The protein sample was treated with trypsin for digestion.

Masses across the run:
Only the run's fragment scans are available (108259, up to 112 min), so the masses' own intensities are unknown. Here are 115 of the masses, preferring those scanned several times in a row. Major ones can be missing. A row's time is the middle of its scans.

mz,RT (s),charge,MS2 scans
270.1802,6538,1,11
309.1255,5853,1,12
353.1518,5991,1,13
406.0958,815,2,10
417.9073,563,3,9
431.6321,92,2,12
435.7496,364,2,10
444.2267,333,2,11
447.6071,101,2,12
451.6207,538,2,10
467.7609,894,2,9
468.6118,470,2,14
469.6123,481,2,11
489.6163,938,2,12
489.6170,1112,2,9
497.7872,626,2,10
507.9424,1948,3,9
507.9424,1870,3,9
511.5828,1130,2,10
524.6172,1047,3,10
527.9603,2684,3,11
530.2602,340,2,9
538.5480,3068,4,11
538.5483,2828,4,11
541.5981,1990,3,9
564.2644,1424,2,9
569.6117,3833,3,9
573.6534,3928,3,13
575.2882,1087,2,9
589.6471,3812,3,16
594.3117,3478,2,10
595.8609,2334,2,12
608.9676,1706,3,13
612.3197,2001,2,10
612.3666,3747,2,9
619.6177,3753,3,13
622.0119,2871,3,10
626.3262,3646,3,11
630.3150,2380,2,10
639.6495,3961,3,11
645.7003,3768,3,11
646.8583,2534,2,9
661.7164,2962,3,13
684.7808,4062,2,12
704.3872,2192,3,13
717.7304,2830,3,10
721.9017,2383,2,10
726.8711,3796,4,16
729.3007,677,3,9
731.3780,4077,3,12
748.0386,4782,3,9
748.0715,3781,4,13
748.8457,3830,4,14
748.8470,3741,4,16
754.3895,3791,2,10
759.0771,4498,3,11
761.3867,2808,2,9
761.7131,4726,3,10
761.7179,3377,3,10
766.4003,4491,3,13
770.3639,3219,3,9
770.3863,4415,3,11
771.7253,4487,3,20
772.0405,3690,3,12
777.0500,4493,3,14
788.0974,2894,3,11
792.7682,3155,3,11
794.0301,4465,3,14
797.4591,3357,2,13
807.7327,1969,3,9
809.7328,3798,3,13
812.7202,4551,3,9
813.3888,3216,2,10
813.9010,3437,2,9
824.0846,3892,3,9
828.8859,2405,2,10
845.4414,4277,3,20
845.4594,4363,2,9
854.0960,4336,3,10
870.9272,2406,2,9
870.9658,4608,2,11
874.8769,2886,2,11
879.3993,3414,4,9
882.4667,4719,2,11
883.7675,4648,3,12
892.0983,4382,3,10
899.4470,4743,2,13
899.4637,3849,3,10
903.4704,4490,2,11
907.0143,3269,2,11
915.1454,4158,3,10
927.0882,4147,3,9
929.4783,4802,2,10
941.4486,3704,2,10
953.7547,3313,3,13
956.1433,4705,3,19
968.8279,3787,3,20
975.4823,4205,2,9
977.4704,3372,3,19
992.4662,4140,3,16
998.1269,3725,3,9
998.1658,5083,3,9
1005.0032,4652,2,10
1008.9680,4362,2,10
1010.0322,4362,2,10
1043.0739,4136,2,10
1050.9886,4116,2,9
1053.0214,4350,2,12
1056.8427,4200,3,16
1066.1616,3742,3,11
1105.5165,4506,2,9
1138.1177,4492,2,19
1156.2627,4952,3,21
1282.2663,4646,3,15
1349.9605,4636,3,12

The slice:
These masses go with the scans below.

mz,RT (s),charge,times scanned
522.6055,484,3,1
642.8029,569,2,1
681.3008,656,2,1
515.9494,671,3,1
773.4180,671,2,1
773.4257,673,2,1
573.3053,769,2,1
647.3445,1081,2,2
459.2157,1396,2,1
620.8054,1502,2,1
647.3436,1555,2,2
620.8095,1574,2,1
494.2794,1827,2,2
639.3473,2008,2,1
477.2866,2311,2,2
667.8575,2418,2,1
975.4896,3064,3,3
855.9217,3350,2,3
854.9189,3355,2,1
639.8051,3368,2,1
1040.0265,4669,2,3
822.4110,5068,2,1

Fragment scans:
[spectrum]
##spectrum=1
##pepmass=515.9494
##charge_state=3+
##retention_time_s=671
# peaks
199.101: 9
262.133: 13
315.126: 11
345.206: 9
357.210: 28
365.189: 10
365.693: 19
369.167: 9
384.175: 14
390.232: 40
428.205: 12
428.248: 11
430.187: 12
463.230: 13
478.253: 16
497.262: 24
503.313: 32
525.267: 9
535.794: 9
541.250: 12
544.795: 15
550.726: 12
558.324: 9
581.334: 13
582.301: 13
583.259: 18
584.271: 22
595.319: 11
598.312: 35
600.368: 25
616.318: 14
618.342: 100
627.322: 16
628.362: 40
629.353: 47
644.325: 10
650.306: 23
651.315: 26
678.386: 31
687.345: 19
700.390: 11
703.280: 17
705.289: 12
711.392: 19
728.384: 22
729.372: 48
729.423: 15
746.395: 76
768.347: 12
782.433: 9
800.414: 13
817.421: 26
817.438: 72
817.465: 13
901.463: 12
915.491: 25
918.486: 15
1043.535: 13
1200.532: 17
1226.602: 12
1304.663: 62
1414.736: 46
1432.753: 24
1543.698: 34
Fragment assignments:
  262.133 y2
  315.126 internal-AQD
  357.210 b3
  365.189 y6-NH3++
  390.232 y3
  478.253 y13+++
  497.262 b5-H2O
  503.313 y4
  535.794 y10-H2O++
  544.795 y10++
  595.319 y11++
  600.368 a6
  618.342 y5
  628.362 b6
  644.325 y12-NH3++
  711.392 b7-H2O
  728.384 y6-H2O
  729.372 y6-NH3
  729.423 b7
  746.395 y6
  782.433 b8-H2O
  800.414 y7-NH3
  817.438 y7
  901.463 y8-NH3
  918.486 y8
  1043.535 b10
  1304.663 y12
  1414.736 y13-H2O
  1432.753 y13
Peptide call: LKDTGLTAQDIKDK (0.99)

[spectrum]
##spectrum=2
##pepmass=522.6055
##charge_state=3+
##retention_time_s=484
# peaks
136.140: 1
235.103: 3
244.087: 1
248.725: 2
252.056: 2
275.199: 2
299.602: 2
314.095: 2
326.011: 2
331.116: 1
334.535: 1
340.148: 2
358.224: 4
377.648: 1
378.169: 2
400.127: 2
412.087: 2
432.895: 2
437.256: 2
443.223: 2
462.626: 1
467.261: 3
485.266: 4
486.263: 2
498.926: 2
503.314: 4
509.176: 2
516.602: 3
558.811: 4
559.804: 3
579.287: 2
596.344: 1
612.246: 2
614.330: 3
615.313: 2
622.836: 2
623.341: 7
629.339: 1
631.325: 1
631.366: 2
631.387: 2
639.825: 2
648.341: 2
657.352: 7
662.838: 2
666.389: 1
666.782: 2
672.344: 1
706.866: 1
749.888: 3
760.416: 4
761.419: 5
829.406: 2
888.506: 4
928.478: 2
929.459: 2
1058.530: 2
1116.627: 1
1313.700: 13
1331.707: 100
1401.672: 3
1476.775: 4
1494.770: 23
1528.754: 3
Fragment assignments:
  235.103 b2
  485.266 internal-QDLK
  498.926 y12+++
  503.314 y4
  516.602 parent-H2O+++
  558.811 y9++
  614.330 y10-NH3++
  622.836 y10++
  631.387 y5
  657.352 y11-H2O++
  760.416 y6
  888.506 y7
  1116.627 y9
  1313.700 y11-H2O
  1331.707 y11
  1401.672 b12-H2O
  1476.775 y12-H2O
  1494.770 y12
Peptide call: AYSQDLKEQVEKK (0.99)

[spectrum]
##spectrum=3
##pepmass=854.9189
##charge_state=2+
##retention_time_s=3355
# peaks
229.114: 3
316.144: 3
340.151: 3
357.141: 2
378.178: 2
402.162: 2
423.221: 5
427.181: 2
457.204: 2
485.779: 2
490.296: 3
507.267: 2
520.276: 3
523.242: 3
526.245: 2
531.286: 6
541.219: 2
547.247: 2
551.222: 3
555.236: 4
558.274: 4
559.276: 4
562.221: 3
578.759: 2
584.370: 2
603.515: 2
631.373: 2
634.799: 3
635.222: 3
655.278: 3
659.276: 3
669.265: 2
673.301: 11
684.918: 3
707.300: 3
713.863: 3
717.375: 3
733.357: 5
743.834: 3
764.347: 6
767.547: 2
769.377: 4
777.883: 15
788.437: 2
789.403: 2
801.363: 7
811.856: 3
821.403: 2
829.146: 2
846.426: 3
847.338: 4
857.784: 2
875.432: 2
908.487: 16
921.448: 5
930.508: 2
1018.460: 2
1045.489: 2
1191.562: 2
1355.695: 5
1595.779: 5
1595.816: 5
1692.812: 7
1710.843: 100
Fragment assignments:
  229.114 b2
  427.181 b4-H2O
  490.296 y4
  558.274 b5
  673.301 b6
  801.363 b7
  846.426 parent-NH3++
  908.487 y8
  1595.779 y14
Peptide call: LDSELDQPGTYVLMK (0.70); or something else (0.30)

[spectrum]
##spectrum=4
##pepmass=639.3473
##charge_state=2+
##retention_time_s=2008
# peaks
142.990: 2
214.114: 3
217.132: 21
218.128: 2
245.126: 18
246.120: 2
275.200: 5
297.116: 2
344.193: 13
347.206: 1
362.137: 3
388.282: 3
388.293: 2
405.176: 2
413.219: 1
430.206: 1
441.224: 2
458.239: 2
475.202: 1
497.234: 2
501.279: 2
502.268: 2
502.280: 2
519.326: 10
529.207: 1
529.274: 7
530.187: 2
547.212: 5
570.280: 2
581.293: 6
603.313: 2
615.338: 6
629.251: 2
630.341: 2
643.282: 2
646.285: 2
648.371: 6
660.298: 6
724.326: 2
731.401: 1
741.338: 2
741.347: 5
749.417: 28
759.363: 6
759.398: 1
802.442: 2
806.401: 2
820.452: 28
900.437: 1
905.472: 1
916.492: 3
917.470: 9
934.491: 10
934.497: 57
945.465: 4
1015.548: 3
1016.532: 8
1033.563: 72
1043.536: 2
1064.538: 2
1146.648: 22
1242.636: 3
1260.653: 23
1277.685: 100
Fragment assignments:
  217.132 a2
  245.126 b2
  344.193 b3
  362.137 internal-TEM
  388.293 y3
  458.239 b4
  501.279 a5
  502.268 internal-EMLK
  519.326 y4
  529.274 b5
  630.341 parent-H2O++
  648.371 y5
  731.401 y6-H2O
  741.347 b7-H2O
  749.417 y6
  759.363 b7
  802.442 y7-H2O
  820.452 y7
  916.492 y8-H2O
  917.470 y8-NH3
  934.497 y8
  1015.548 y9-H2O
  1016.532 y9-NH3
  1033.563 y9
  1146.648 y10
  1277.685 parent
Peptide call: MLVNATEMLKK (0.99)

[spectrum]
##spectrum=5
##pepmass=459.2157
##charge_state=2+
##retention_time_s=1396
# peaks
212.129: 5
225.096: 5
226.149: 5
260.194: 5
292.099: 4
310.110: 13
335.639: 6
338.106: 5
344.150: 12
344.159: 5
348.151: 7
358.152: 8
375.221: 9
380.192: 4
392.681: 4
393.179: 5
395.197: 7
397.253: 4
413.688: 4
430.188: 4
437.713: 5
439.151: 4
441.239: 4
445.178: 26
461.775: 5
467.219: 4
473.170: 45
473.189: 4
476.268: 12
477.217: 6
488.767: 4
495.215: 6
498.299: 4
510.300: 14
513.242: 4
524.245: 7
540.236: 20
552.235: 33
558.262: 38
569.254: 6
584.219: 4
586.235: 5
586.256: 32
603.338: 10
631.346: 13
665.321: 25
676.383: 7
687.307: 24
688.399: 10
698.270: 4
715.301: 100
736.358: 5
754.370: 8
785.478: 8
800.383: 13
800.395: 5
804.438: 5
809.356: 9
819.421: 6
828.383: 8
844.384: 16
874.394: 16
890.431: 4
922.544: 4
Fragment assignments:
  310.110 internal-GDH
  358.152 b6++
  380.192 internal-HIE
  445.178 a4
  473.170 b4
  495.215 internal-DHIE
  558.262 a5
  586.256 b5
  687.307 a6
  715.301 b6
  736.358 y7-H2O
  754.370 y7
  800.383 a7
  828.383 b7
Peptide call: YGDHIELA (0.98)

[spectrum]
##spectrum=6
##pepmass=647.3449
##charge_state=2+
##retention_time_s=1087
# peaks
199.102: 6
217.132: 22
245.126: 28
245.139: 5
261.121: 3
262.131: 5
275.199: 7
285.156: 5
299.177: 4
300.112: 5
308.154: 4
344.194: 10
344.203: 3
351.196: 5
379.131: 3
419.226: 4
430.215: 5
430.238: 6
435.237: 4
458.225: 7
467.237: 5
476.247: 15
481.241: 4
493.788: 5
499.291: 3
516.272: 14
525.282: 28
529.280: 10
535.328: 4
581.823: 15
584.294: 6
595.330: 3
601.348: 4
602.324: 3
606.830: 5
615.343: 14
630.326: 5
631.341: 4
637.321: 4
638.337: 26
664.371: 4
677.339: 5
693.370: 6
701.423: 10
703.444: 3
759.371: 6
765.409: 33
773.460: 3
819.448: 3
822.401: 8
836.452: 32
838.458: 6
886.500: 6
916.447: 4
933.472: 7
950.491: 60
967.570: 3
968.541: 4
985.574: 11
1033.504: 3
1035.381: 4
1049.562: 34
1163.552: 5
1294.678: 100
Relative to scan 4, the neutral mass is about 16.00 Da heavier. Shared peaks include that scan's b3, b5 and b7. Shifted by that mass: scan 4's y4 to 535.328, y5 to 664.371, y6 to 765.409, y7 to 836.452, y8 to 950.491.
Fragment assignments:
  285.156 internal-VNA
  344.203 b3
  467.237 y8-NH3++
  516.272 y9-H2O++
  525.282 y9++
  529.280 b5
  535.328 y4
  581.823 y10++
  615.343 parent-CH4SO++
  630.326 b6
  638.337 parent-H2O++
  664.371 y5
  759.371 b7
  765.409 y6
  836.452 y7
  886.500 y8-CH4SO
  933.472 y8-NH3
  950.491 y8
  1049.562 y9
Peptide call: MLVNATEM(ox)LKK (0.99)

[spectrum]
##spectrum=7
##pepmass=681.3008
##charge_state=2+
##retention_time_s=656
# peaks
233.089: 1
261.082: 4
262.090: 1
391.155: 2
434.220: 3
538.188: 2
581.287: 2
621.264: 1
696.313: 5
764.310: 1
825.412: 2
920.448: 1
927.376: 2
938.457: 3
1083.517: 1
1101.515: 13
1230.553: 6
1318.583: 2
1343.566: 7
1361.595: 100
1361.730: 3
Fragment assignments:
  391.155 b6++
  434.220 y4
  538.188 b4
  581.287 y5
  696.313 y6
  938.457 y8
  1101.515 y9
  1230.553 y10
  1361.595 parent
Peptide call: MEYNKDFTGEK (0.99)

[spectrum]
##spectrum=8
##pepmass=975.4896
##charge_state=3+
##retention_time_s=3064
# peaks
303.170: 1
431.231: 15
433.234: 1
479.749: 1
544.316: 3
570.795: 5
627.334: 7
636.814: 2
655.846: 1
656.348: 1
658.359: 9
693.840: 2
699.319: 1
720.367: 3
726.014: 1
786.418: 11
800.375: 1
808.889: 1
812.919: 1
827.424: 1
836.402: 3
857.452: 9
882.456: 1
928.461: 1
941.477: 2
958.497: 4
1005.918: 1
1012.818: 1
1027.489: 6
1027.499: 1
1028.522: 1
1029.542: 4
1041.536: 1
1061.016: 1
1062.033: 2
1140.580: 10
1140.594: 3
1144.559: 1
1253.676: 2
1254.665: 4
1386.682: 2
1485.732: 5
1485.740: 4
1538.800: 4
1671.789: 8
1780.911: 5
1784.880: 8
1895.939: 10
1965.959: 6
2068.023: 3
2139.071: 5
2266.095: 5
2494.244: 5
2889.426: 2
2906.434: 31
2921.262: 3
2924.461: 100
Fragment assignments:
  431.231 y3
  479.749 y8++
  544.316 y4
  570.795 b11++
  627.334 b12++
  636.814 y11++
  655.846 b13++
  656.348 b13++ 13C
  658.359 y5
  693.840 y12++
  720.367 b14++
  786.418 y6
  800.375 b8
  836.402 y15++
  857.452 y7
  882.456 b17-NH3++
  941.477 y8-NH3
  958.497 y8
  1027.499 b10
  1029.542 y9
  1061.016 b21-H2O++
  1140.580 y21-NH3++
  1140.594 b11
  1144.559 y10
  1253.676 b12
  1386.682 y12
  1485.740 y13
  1538.800 b15
  1671.789 y15
  1780.911 b17
  1784.880 y16
  1895.939 b18
  2068.023 b20
  2139.071 b21
  2494.244 b24
  2924.461 parent
Peptide call: DVVKDADGQVIIGEVNQDATAQNIQQR (0.99)

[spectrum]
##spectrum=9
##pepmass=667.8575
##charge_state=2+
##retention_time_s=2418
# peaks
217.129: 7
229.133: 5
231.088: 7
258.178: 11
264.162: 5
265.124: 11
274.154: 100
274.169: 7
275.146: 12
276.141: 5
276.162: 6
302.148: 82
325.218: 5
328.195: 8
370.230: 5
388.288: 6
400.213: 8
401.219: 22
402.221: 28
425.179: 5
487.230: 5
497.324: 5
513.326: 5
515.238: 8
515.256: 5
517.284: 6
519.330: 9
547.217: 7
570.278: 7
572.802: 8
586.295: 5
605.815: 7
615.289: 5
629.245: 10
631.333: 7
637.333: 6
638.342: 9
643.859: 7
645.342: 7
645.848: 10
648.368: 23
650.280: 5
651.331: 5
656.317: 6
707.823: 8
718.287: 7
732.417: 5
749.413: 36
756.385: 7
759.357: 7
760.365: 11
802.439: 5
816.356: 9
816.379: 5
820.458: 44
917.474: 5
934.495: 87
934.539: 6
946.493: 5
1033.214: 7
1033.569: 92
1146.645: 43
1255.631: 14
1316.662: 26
Compared with scan 4, the neutral mass is about 57.02 Da heavier. Shared peaks include that scan's y3, y4, y5, y6, y7, y8, y9 and y10. Shifted by that mass: that scan's b2 to 302.148, b3 to 401.219, b4 to 515.256, b5 to 586.295, b7 to 816.379.
Fragment assignments:
  258.178 y2-NH3
  274.154 a2
  302.148 b2
  388.288 y3
  401.219 b3
  402.221 y7-NH3++
  515.256 b4
  517.284 y9++
  519.330 y4
  586.295 b5
  631.333 y5-NH3
  648.368 y5
  749.413 y6
  802.439 y7-H2O
  816.379 b7
  820.458 y7
  917.474 y8-NH3
  934.495 y8
  1033.569 y9
  1146.645 y10
Peptide call: (cam)-MLVNATEMLKK (0.85); or something else (0.15)

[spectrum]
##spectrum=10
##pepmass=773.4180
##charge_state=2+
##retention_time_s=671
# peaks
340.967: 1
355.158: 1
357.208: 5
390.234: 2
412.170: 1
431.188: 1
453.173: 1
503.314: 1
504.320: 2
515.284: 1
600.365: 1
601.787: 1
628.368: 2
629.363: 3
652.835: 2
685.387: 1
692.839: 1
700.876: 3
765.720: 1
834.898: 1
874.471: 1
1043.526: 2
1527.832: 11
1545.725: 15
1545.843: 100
Same neutral mass as scan 1, in a different charge state and at about the same time. Shared peaks include that scan's b3, b6, b10, y3 and y4.
Fragment assignments:
  357.208 b3
  390.234 y3
  503.314 y4
  515.284 b5
  600.365 a6
  628.368 b6
  652.835 y12++
  1043.526 b10
  1545.843 parent
Peptide call: LKDTGLTAQDIKDK (0.90)

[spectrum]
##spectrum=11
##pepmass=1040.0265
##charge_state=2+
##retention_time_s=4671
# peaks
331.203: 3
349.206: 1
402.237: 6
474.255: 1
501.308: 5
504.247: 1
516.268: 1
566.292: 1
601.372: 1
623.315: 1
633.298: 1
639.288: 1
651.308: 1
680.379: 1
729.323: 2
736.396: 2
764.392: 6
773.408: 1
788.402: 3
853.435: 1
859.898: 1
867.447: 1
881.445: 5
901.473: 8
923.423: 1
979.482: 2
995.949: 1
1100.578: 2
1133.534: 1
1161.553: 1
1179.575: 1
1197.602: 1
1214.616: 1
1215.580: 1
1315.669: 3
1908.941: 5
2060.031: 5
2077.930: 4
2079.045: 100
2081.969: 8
Fragment assignments:
  331.203 y3
  501.308 y5
  504.247 b5
  623.315 a6
  633.298 b6-H2O
  651.308 b6
  764.392 b7
  788.402 y15++
  881.445 y17++
  901.473 y9
  979.482 b9
  1100.578 y11
  1161.553 b11-NH3
  1197.602 y12-NH3
  1214.616 y12
  1315.669 y13
  1908.941 y18
  2079.045 parent
Peptide call: GLFGEFLTNAQGEDVVAGVR (0.99)

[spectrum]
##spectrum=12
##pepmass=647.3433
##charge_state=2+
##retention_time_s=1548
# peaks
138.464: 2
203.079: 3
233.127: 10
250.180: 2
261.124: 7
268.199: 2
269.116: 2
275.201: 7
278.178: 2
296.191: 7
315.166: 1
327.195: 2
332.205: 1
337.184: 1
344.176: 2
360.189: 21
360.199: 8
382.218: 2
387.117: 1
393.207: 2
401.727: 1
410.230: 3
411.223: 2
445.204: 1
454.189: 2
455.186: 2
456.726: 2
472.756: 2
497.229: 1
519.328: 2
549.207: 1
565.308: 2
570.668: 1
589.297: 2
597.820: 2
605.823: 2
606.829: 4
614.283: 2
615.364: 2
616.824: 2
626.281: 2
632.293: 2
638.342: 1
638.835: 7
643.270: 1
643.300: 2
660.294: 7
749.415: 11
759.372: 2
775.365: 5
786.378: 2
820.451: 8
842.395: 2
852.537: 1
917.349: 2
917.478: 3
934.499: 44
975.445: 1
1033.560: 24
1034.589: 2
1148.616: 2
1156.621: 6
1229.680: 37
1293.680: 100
Relative to scan 4, the neutral mass is about 15.99 Da heavier. Recurring here: scan 4's y4, y6, y7, y8 and y9. Moved by the same mass: that scan's b2 to 261.124, b3 to 360.189, b7 to 775.365.
Fragment assignments:
  233.127 a2
  261.124 b2
  296.191 b3-CH4SO
  360.189 b3
  401.727 y7-H2O++
  519.328 y4
  565.308 y10-NH3++
  638.342 parent-H2O++
  638.835 parent-NH3++
  749.415 y6
  775.365 b7
  820.451 y7
  842.395 b8-CH4SO
  917.478 y8-NH3
  934.499 y8
  1033.560 y9
  1293.680 parent
Peptide call: M(ox)LVNATEMLKK (0.99)

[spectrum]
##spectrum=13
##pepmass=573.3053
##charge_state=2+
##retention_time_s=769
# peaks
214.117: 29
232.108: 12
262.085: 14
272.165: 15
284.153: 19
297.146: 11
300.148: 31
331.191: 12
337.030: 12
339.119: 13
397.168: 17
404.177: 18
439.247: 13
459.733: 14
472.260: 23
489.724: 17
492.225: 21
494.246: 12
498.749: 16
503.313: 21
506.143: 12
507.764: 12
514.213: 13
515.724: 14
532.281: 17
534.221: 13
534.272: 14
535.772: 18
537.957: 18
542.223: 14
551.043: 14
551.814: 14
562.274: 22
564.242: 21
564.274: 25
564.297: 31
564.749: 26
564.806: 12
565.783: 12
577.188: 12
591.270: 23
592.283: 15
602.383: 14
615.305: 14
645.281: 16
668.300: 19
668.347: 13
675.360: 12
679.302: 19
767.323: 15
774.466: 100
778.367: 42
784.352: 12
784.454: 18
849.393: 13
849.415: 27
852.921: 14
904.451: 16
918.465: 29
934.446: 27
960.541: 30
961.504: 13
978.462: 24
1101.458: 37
Fragment assignments:
  472.260 y10-NH3++
  503.313 y5
  564.297 parent-H2O++
  564.806 parent-NH3++
  602.383 y6
  774.466 y8
  960.541 y10
Peptide call: NAGEATVTVVGK (0.90)

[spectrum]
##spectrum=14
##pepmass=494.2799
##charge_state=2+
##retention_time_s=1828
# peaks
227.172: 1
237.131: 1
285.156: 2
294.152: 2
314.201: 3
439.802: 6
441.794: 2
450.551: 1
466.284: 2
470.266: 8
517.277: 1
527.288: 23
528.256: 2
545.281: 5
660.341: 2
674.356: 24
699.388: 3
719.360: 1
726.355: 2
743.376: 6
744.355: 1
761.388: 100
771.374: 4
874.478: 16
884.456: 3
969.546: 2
Fragment assignments:
  227.172 b2
  314.201 b3
  470.266 y4
  527.288 y5
  674.356 y6
  743.376 y7-H2O
  744.355 y7-NH3
  761.388 y7
  874.478 y8
Peptide call: IISFGPRPT (0.99)

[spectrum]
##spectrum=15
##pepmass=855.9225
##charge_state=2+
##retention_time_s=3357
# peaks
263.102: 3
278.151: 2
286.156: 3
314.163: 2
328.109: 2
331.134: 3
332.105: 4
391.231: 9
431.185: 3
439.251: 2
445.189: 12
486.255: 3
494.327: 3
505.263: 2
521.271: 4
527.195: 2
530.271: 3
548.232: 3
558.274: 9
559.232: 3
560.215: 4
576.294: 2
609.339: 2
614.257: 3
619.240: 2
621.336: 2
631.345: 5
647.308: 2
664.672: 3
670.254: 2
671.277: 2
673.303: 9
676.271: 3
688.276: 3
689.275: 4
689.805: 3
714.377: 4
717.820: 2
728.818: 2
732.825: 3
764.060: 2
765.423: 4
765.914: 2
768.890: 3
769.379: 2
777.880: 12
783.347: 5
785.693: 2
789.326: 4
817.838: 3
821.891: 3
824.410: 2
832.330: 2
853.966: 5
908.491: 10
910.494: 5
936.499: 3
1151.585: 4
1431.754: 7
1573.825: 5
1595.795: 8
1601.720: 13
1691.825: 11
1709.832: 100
Fragment assignments:
  278.151 y2
  391.231 y3
  445.189 b4
  558.274 b5
  576.294 y10++
  673.303 b6
  783.347 b7-H2O
  908.491 y8
  1151.585 y10
Peptide call: LDSELDQPGTYVLMK as its M+2 isotope (0.80); or something else (0.20)

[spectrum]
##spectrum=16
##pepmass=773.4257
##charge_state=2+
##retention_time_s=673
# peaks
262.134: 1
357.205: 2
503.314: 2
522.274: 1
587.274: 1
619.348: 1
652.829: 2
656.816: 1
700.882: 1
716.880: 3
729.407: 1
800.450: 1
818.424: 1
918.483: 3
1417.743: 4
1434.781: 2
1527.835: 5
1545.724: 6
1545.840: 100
Same neutral mass as scan 1, at another charge and at about the same time. The peaks in common include that scan's b3, b7, y2, y4 and y8.
Fragment assignments:
  262.134 y2
  357.205 b3
  503.314 y4
  522.274 b10++
  652.829 y12++
  716.880 y13++
  729.407 b7
  800.450 b8
  918.483 y8
  1545.840 parent
Peptide call: LKDTGLTAQDIKDK (0.90)

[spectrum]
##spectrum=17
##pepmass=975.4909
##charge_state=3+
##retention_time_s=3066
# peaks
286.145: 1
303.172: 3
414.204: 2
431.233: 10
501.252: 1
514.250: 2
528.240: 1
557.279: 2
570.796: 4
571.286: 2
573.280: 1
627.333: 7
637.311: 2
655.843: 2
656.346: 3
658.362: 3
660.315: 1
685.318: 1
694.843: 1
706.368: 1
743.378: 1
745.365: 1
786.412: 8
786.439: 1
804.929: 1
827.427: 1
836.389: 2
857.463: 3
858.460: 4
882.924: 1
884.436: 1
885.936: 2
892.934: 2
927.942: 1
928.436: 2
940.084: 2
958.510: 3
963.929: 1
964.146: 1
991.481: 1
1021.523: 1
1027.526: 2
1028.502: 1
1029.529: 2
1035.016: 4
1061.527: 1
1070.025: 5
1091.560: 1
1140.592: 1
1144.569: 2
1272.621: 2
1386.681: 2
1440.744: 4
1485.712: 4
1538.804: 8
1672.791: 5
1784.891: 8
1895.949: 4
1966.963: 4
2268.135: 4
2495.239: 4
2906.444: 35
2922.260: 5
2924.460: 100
Same precursor as scan 8 and at about the same time. The peaks in common include that scan's y6, y7, y8, y9, y10, y12, y13 and y16.
Fragment assignments:
  303.172 y2
  414.204 y3-NH3
  431.233 y3
  514.250 b10++
  570.796 b11++
  627.333 b12++
  655.843 b13++
  656.346 b13++ 13C
  658.362 y5
  685.318 y12-NH3++
  743.378 y13++
  786.412 y6
  857.463 y7
  884.436 y16-NH3++
  892.934 y16++
  928.436 b9
  958.510 y8
  1029.529 y9
  1061.527 b21-NH3++
  1070.025 b21++
  1091.560 y20++
  1140.592 b11
  1144.569 y10
  1272.621 y11
  1386.681 y12
  1485.712 y13
  1538.804 b15
  1784.891 y16
  1895.949 b18
  1966.963 b19
  2924.460 parent
Peptide call: DVVKDADGQVIIGEVNQDATAQNIQQR (0.99)

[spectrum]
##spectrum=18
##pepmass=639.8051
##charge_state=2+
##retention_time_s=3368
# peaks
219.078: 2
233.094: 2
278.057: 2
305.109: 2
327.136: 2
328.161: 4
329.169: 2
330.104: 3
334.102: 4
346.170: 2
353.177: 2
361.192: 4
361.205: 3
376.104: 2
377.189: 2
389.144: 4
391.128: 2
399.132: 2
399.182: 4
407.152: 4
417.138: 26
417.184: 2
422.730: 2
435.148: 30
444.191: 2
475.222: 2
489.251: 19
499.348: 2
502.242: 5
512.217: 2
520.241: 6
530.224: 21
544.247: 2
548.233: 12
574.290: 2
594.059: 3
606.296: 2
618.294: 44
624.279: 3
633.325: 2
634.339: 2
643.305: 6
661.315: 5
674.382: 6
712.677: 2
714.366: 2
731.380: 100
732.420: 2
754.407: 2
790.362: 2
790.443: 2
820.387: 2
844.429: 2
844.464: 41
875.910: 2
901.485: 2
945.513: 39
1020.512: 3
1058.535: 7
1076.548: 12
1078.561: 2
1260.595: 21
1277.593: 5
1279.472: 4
Fragment assignments:
  233.094 internal-MT
  334.102 b3
  361.192 y2
  407.152 a4
  417.138 b4-H2O
  422.730 y6++
  435.148 b4
  489.251 y3
  520.241 a5
  530.224 b5-H2O
  548.233 b5
  618.294 y4
  633.325 a6
  643.305 b6-H2O
  661.315 b6
  714.366 y5-NH3
  731.380 y5
  790.362 b7
  844.464 y6
  945.513 y7
  1058.535 y8-H2O
  1076.548 y8
Peptide call: SDMTILEQWR (0.99)

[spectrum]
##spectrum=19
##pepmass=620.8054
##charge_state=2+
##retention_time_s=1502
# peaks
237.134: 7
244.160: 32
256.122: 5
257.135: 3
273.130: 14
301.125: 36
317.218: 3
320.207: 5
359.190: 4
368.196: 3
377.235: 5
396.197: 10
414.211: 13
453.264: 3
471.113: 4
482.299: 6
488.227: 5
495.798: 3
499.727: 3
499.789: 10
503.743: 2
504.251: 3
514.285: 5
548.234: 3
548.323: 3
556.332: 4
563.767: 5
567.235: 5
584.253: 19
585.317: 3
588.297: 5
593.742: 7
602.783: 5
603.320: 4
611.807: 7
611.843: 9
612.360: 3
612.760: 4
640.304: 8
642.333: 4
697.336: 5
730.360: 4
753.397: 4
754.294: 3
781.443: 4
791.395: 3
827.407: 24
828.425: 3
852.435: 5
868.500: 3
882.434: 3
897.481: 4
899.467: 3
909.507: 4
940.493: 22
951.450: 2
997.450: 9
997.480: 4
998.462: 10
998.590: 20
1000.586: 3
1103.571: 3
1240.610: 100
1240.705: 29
Fragment assignments:
  244.160 y2
  273.130 a2
  301.125 b2
  359.190 y3
  368.196 b6-H2O++
  396.197 b3-H2O
  414.211 b3
  488.227 y4
  584.253 internal-PEIED
  611.807 parent-H2O++
  640.304 b5
  730.360 y6
  753.397 b6
  827.407 y7
  882.434 b7
  940.493 y8
  997.450 b8
  998.462 b8 13C
  1103.571 y9
  1240.610 parent
Peptide call: HYLPEIEDPK (0.50); or HYLPELEDPK (0.50)

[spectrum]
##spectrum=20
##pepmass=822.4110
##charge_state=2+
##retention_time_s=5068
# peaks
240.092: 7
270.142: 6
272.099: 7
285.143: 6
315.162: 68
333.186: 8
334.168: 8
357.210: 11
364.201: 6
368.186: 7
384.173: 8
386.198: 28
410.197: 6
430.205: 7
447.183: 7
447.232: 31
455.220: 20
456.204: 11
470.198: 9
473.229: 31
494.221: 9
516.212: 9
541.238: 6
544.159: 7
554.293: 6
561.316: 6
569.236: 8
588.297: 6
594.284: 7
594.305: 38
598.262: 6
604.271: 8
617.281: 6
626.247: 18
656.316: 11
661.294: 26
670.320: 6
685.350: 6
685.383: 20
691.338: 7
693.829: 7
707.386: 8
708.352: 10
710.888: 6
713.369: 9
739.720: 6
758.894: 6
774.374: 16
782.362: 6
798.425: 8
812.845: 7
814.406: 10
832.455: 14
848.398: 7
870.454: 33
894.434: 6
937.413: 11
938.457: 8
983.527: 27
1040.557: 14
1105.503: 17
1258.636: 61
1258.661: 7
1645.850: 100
Fragment assignments:
  315.162 b3
  333.186 y2
  368.186 b4-H2O
  386.198 b4
  430.205 y3-NH3
  447.232 y3
  455.220 b5-H2O
  456.204 b5-NH3
  473.229 b5
  594.305 y4
  604.271 b6
  656.316 y11-H2O++
  661.294 b7
  707.386 y5
  713.369 y12-NH3++
  774.374 b8
  870.454 y6
  983.527 y7
  1040.557 y8
  1258.636 y10
Peptide call: SNLASMGIYIFNWK (0.99)

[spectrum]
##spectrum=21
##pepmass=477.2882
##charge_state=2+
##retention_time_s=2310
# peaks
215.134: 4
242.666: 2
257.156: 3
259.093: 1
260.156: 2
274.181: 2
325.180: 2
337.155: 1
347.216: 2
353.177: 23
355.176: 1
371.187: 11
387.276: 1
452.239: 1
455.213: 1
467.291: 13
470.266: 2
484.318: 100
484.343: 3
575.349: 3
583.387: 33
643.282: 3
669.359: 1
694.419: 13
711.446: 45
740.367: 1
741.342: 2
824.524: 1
Fragment assignments:
  215.134 a2
  242.666 y4++
  257.156 y2-NH3
  274.181 y2
  353.177 b3-H2O
  371.187 b3
  387.276 y3
  452.239 b4-H2O
  467.291 y4-NH3
  470.266 b4
  484.318 y4
  583.387 y5
  694.419 y6-NH3
  711.446 y6
  824.524 y7
Peptide call: ELQVPIVR (0.95)

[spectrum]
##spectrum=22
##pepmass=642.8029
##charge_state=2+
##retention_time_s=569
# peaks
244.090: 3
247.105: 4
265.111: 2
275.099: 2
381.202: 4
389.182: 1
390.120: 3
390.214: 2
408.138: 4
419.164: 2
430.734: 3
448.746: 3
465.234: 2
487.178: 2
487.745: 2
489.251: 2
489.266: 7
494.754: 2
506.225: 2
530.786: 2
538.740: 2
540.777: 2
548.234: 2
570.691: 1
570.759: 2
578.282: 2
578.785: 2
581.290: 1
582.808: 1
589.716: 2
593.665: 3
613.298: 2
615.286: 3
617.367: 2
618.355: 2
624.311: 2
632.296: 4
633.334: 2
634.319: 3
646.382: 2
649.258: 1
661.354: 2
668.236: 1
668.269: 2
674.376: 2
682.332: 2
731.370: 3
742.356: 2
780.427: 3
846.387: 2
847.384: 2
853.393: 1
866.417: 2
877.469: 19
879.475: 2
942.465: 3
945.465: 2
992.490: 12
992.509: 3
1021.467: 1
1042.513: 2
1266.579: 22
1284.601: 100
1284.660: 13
Fragment assignments:
  275.099 b2-H2O
  408.138 b3
  430.734 y7-NH3++
  487.178 b4-H2O
  487.745 y8-H2O++
  489.266 y4
  578.282 y9++
  578.785 y9++ 13C
  617.367 y5
  668.269 b5
  780.427 y6
  877.469 y7
  992.509 y8
Peptide call: EYDPYKNEVK (0.99)

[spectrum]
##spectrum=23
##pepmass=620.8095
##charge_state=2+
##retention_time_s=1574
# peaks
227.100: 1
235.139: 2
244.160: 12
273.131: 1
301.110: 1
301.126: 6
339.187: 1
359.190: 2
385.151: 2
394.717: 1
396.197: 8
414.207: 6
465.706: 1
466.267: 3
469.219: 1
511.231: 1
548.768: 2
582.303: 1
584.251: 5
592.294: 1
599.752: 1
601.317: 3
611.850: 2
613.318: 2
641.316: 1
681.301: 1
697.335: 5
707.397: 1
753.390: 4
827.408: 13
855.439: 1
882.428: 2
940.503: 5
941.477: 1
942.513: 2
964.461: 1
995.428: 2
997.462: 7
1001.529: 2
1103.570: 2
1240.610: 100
Fragment assignments:
  244.160 y2
  273.131 a2
  301.126 b2
  359.190 y3
  396.197 b3-H2O
  414.207 b3
  584.251 internal-PEIED
  601.317 y5
  681.301 internal-PEIEDP
  753.390 b6
  827.408 y7
  882.428 b7
  940.503 y8
  997.462 b8
  1103.570 y9
  1240.610 parent
Peptide call: HYLPEIEDPK (0.50); or HYLPELEDPK (0.50)

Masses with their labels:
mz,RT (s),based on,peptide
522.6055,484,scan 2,AYSQDLKEQVEKK
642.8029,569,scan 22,EYDPYKNEVK
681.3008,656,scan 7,MEYNKDFTGEK
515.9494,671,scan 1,LKDTGLTAQDIKDK
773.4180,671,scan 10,LKDTGLTAQDIKDK
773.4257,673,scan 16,LKDTGLTAQDIKDK
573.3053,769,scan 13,NAGEATVTVVGK
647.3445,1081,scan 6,MLVNATEM(ox)LKK
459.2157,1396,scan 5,YGDHIELA
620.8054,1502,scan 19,HYLPEIEDPK (I or L uncertain)
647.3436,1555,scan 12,M(ox)LVNATEMLKK
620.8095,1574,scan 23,HYLPEIEDPK (I or L uncertain)
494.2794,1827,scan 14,IISFGPRPT
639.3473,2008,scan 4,MLVNATEMLKK
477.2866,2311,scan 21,ELQVPIVR
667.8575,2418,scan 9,(cam)-MLVNATEMLKK
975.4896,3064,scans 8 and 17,DVVKDADGQVIIGEVNQDATAQNIQQR
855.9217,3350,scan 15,LDSELDQPGTYVLMK as its M+2 isotope (uncertain)
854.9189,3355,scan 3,LDSELDQPGTYVLMK (uncertain)
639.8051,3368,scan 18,SDMTILEQWR
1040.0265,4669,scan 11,GLFGEFLTNAQGEDVVAGVR
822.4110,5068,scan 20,SNLASMGIYIFNWK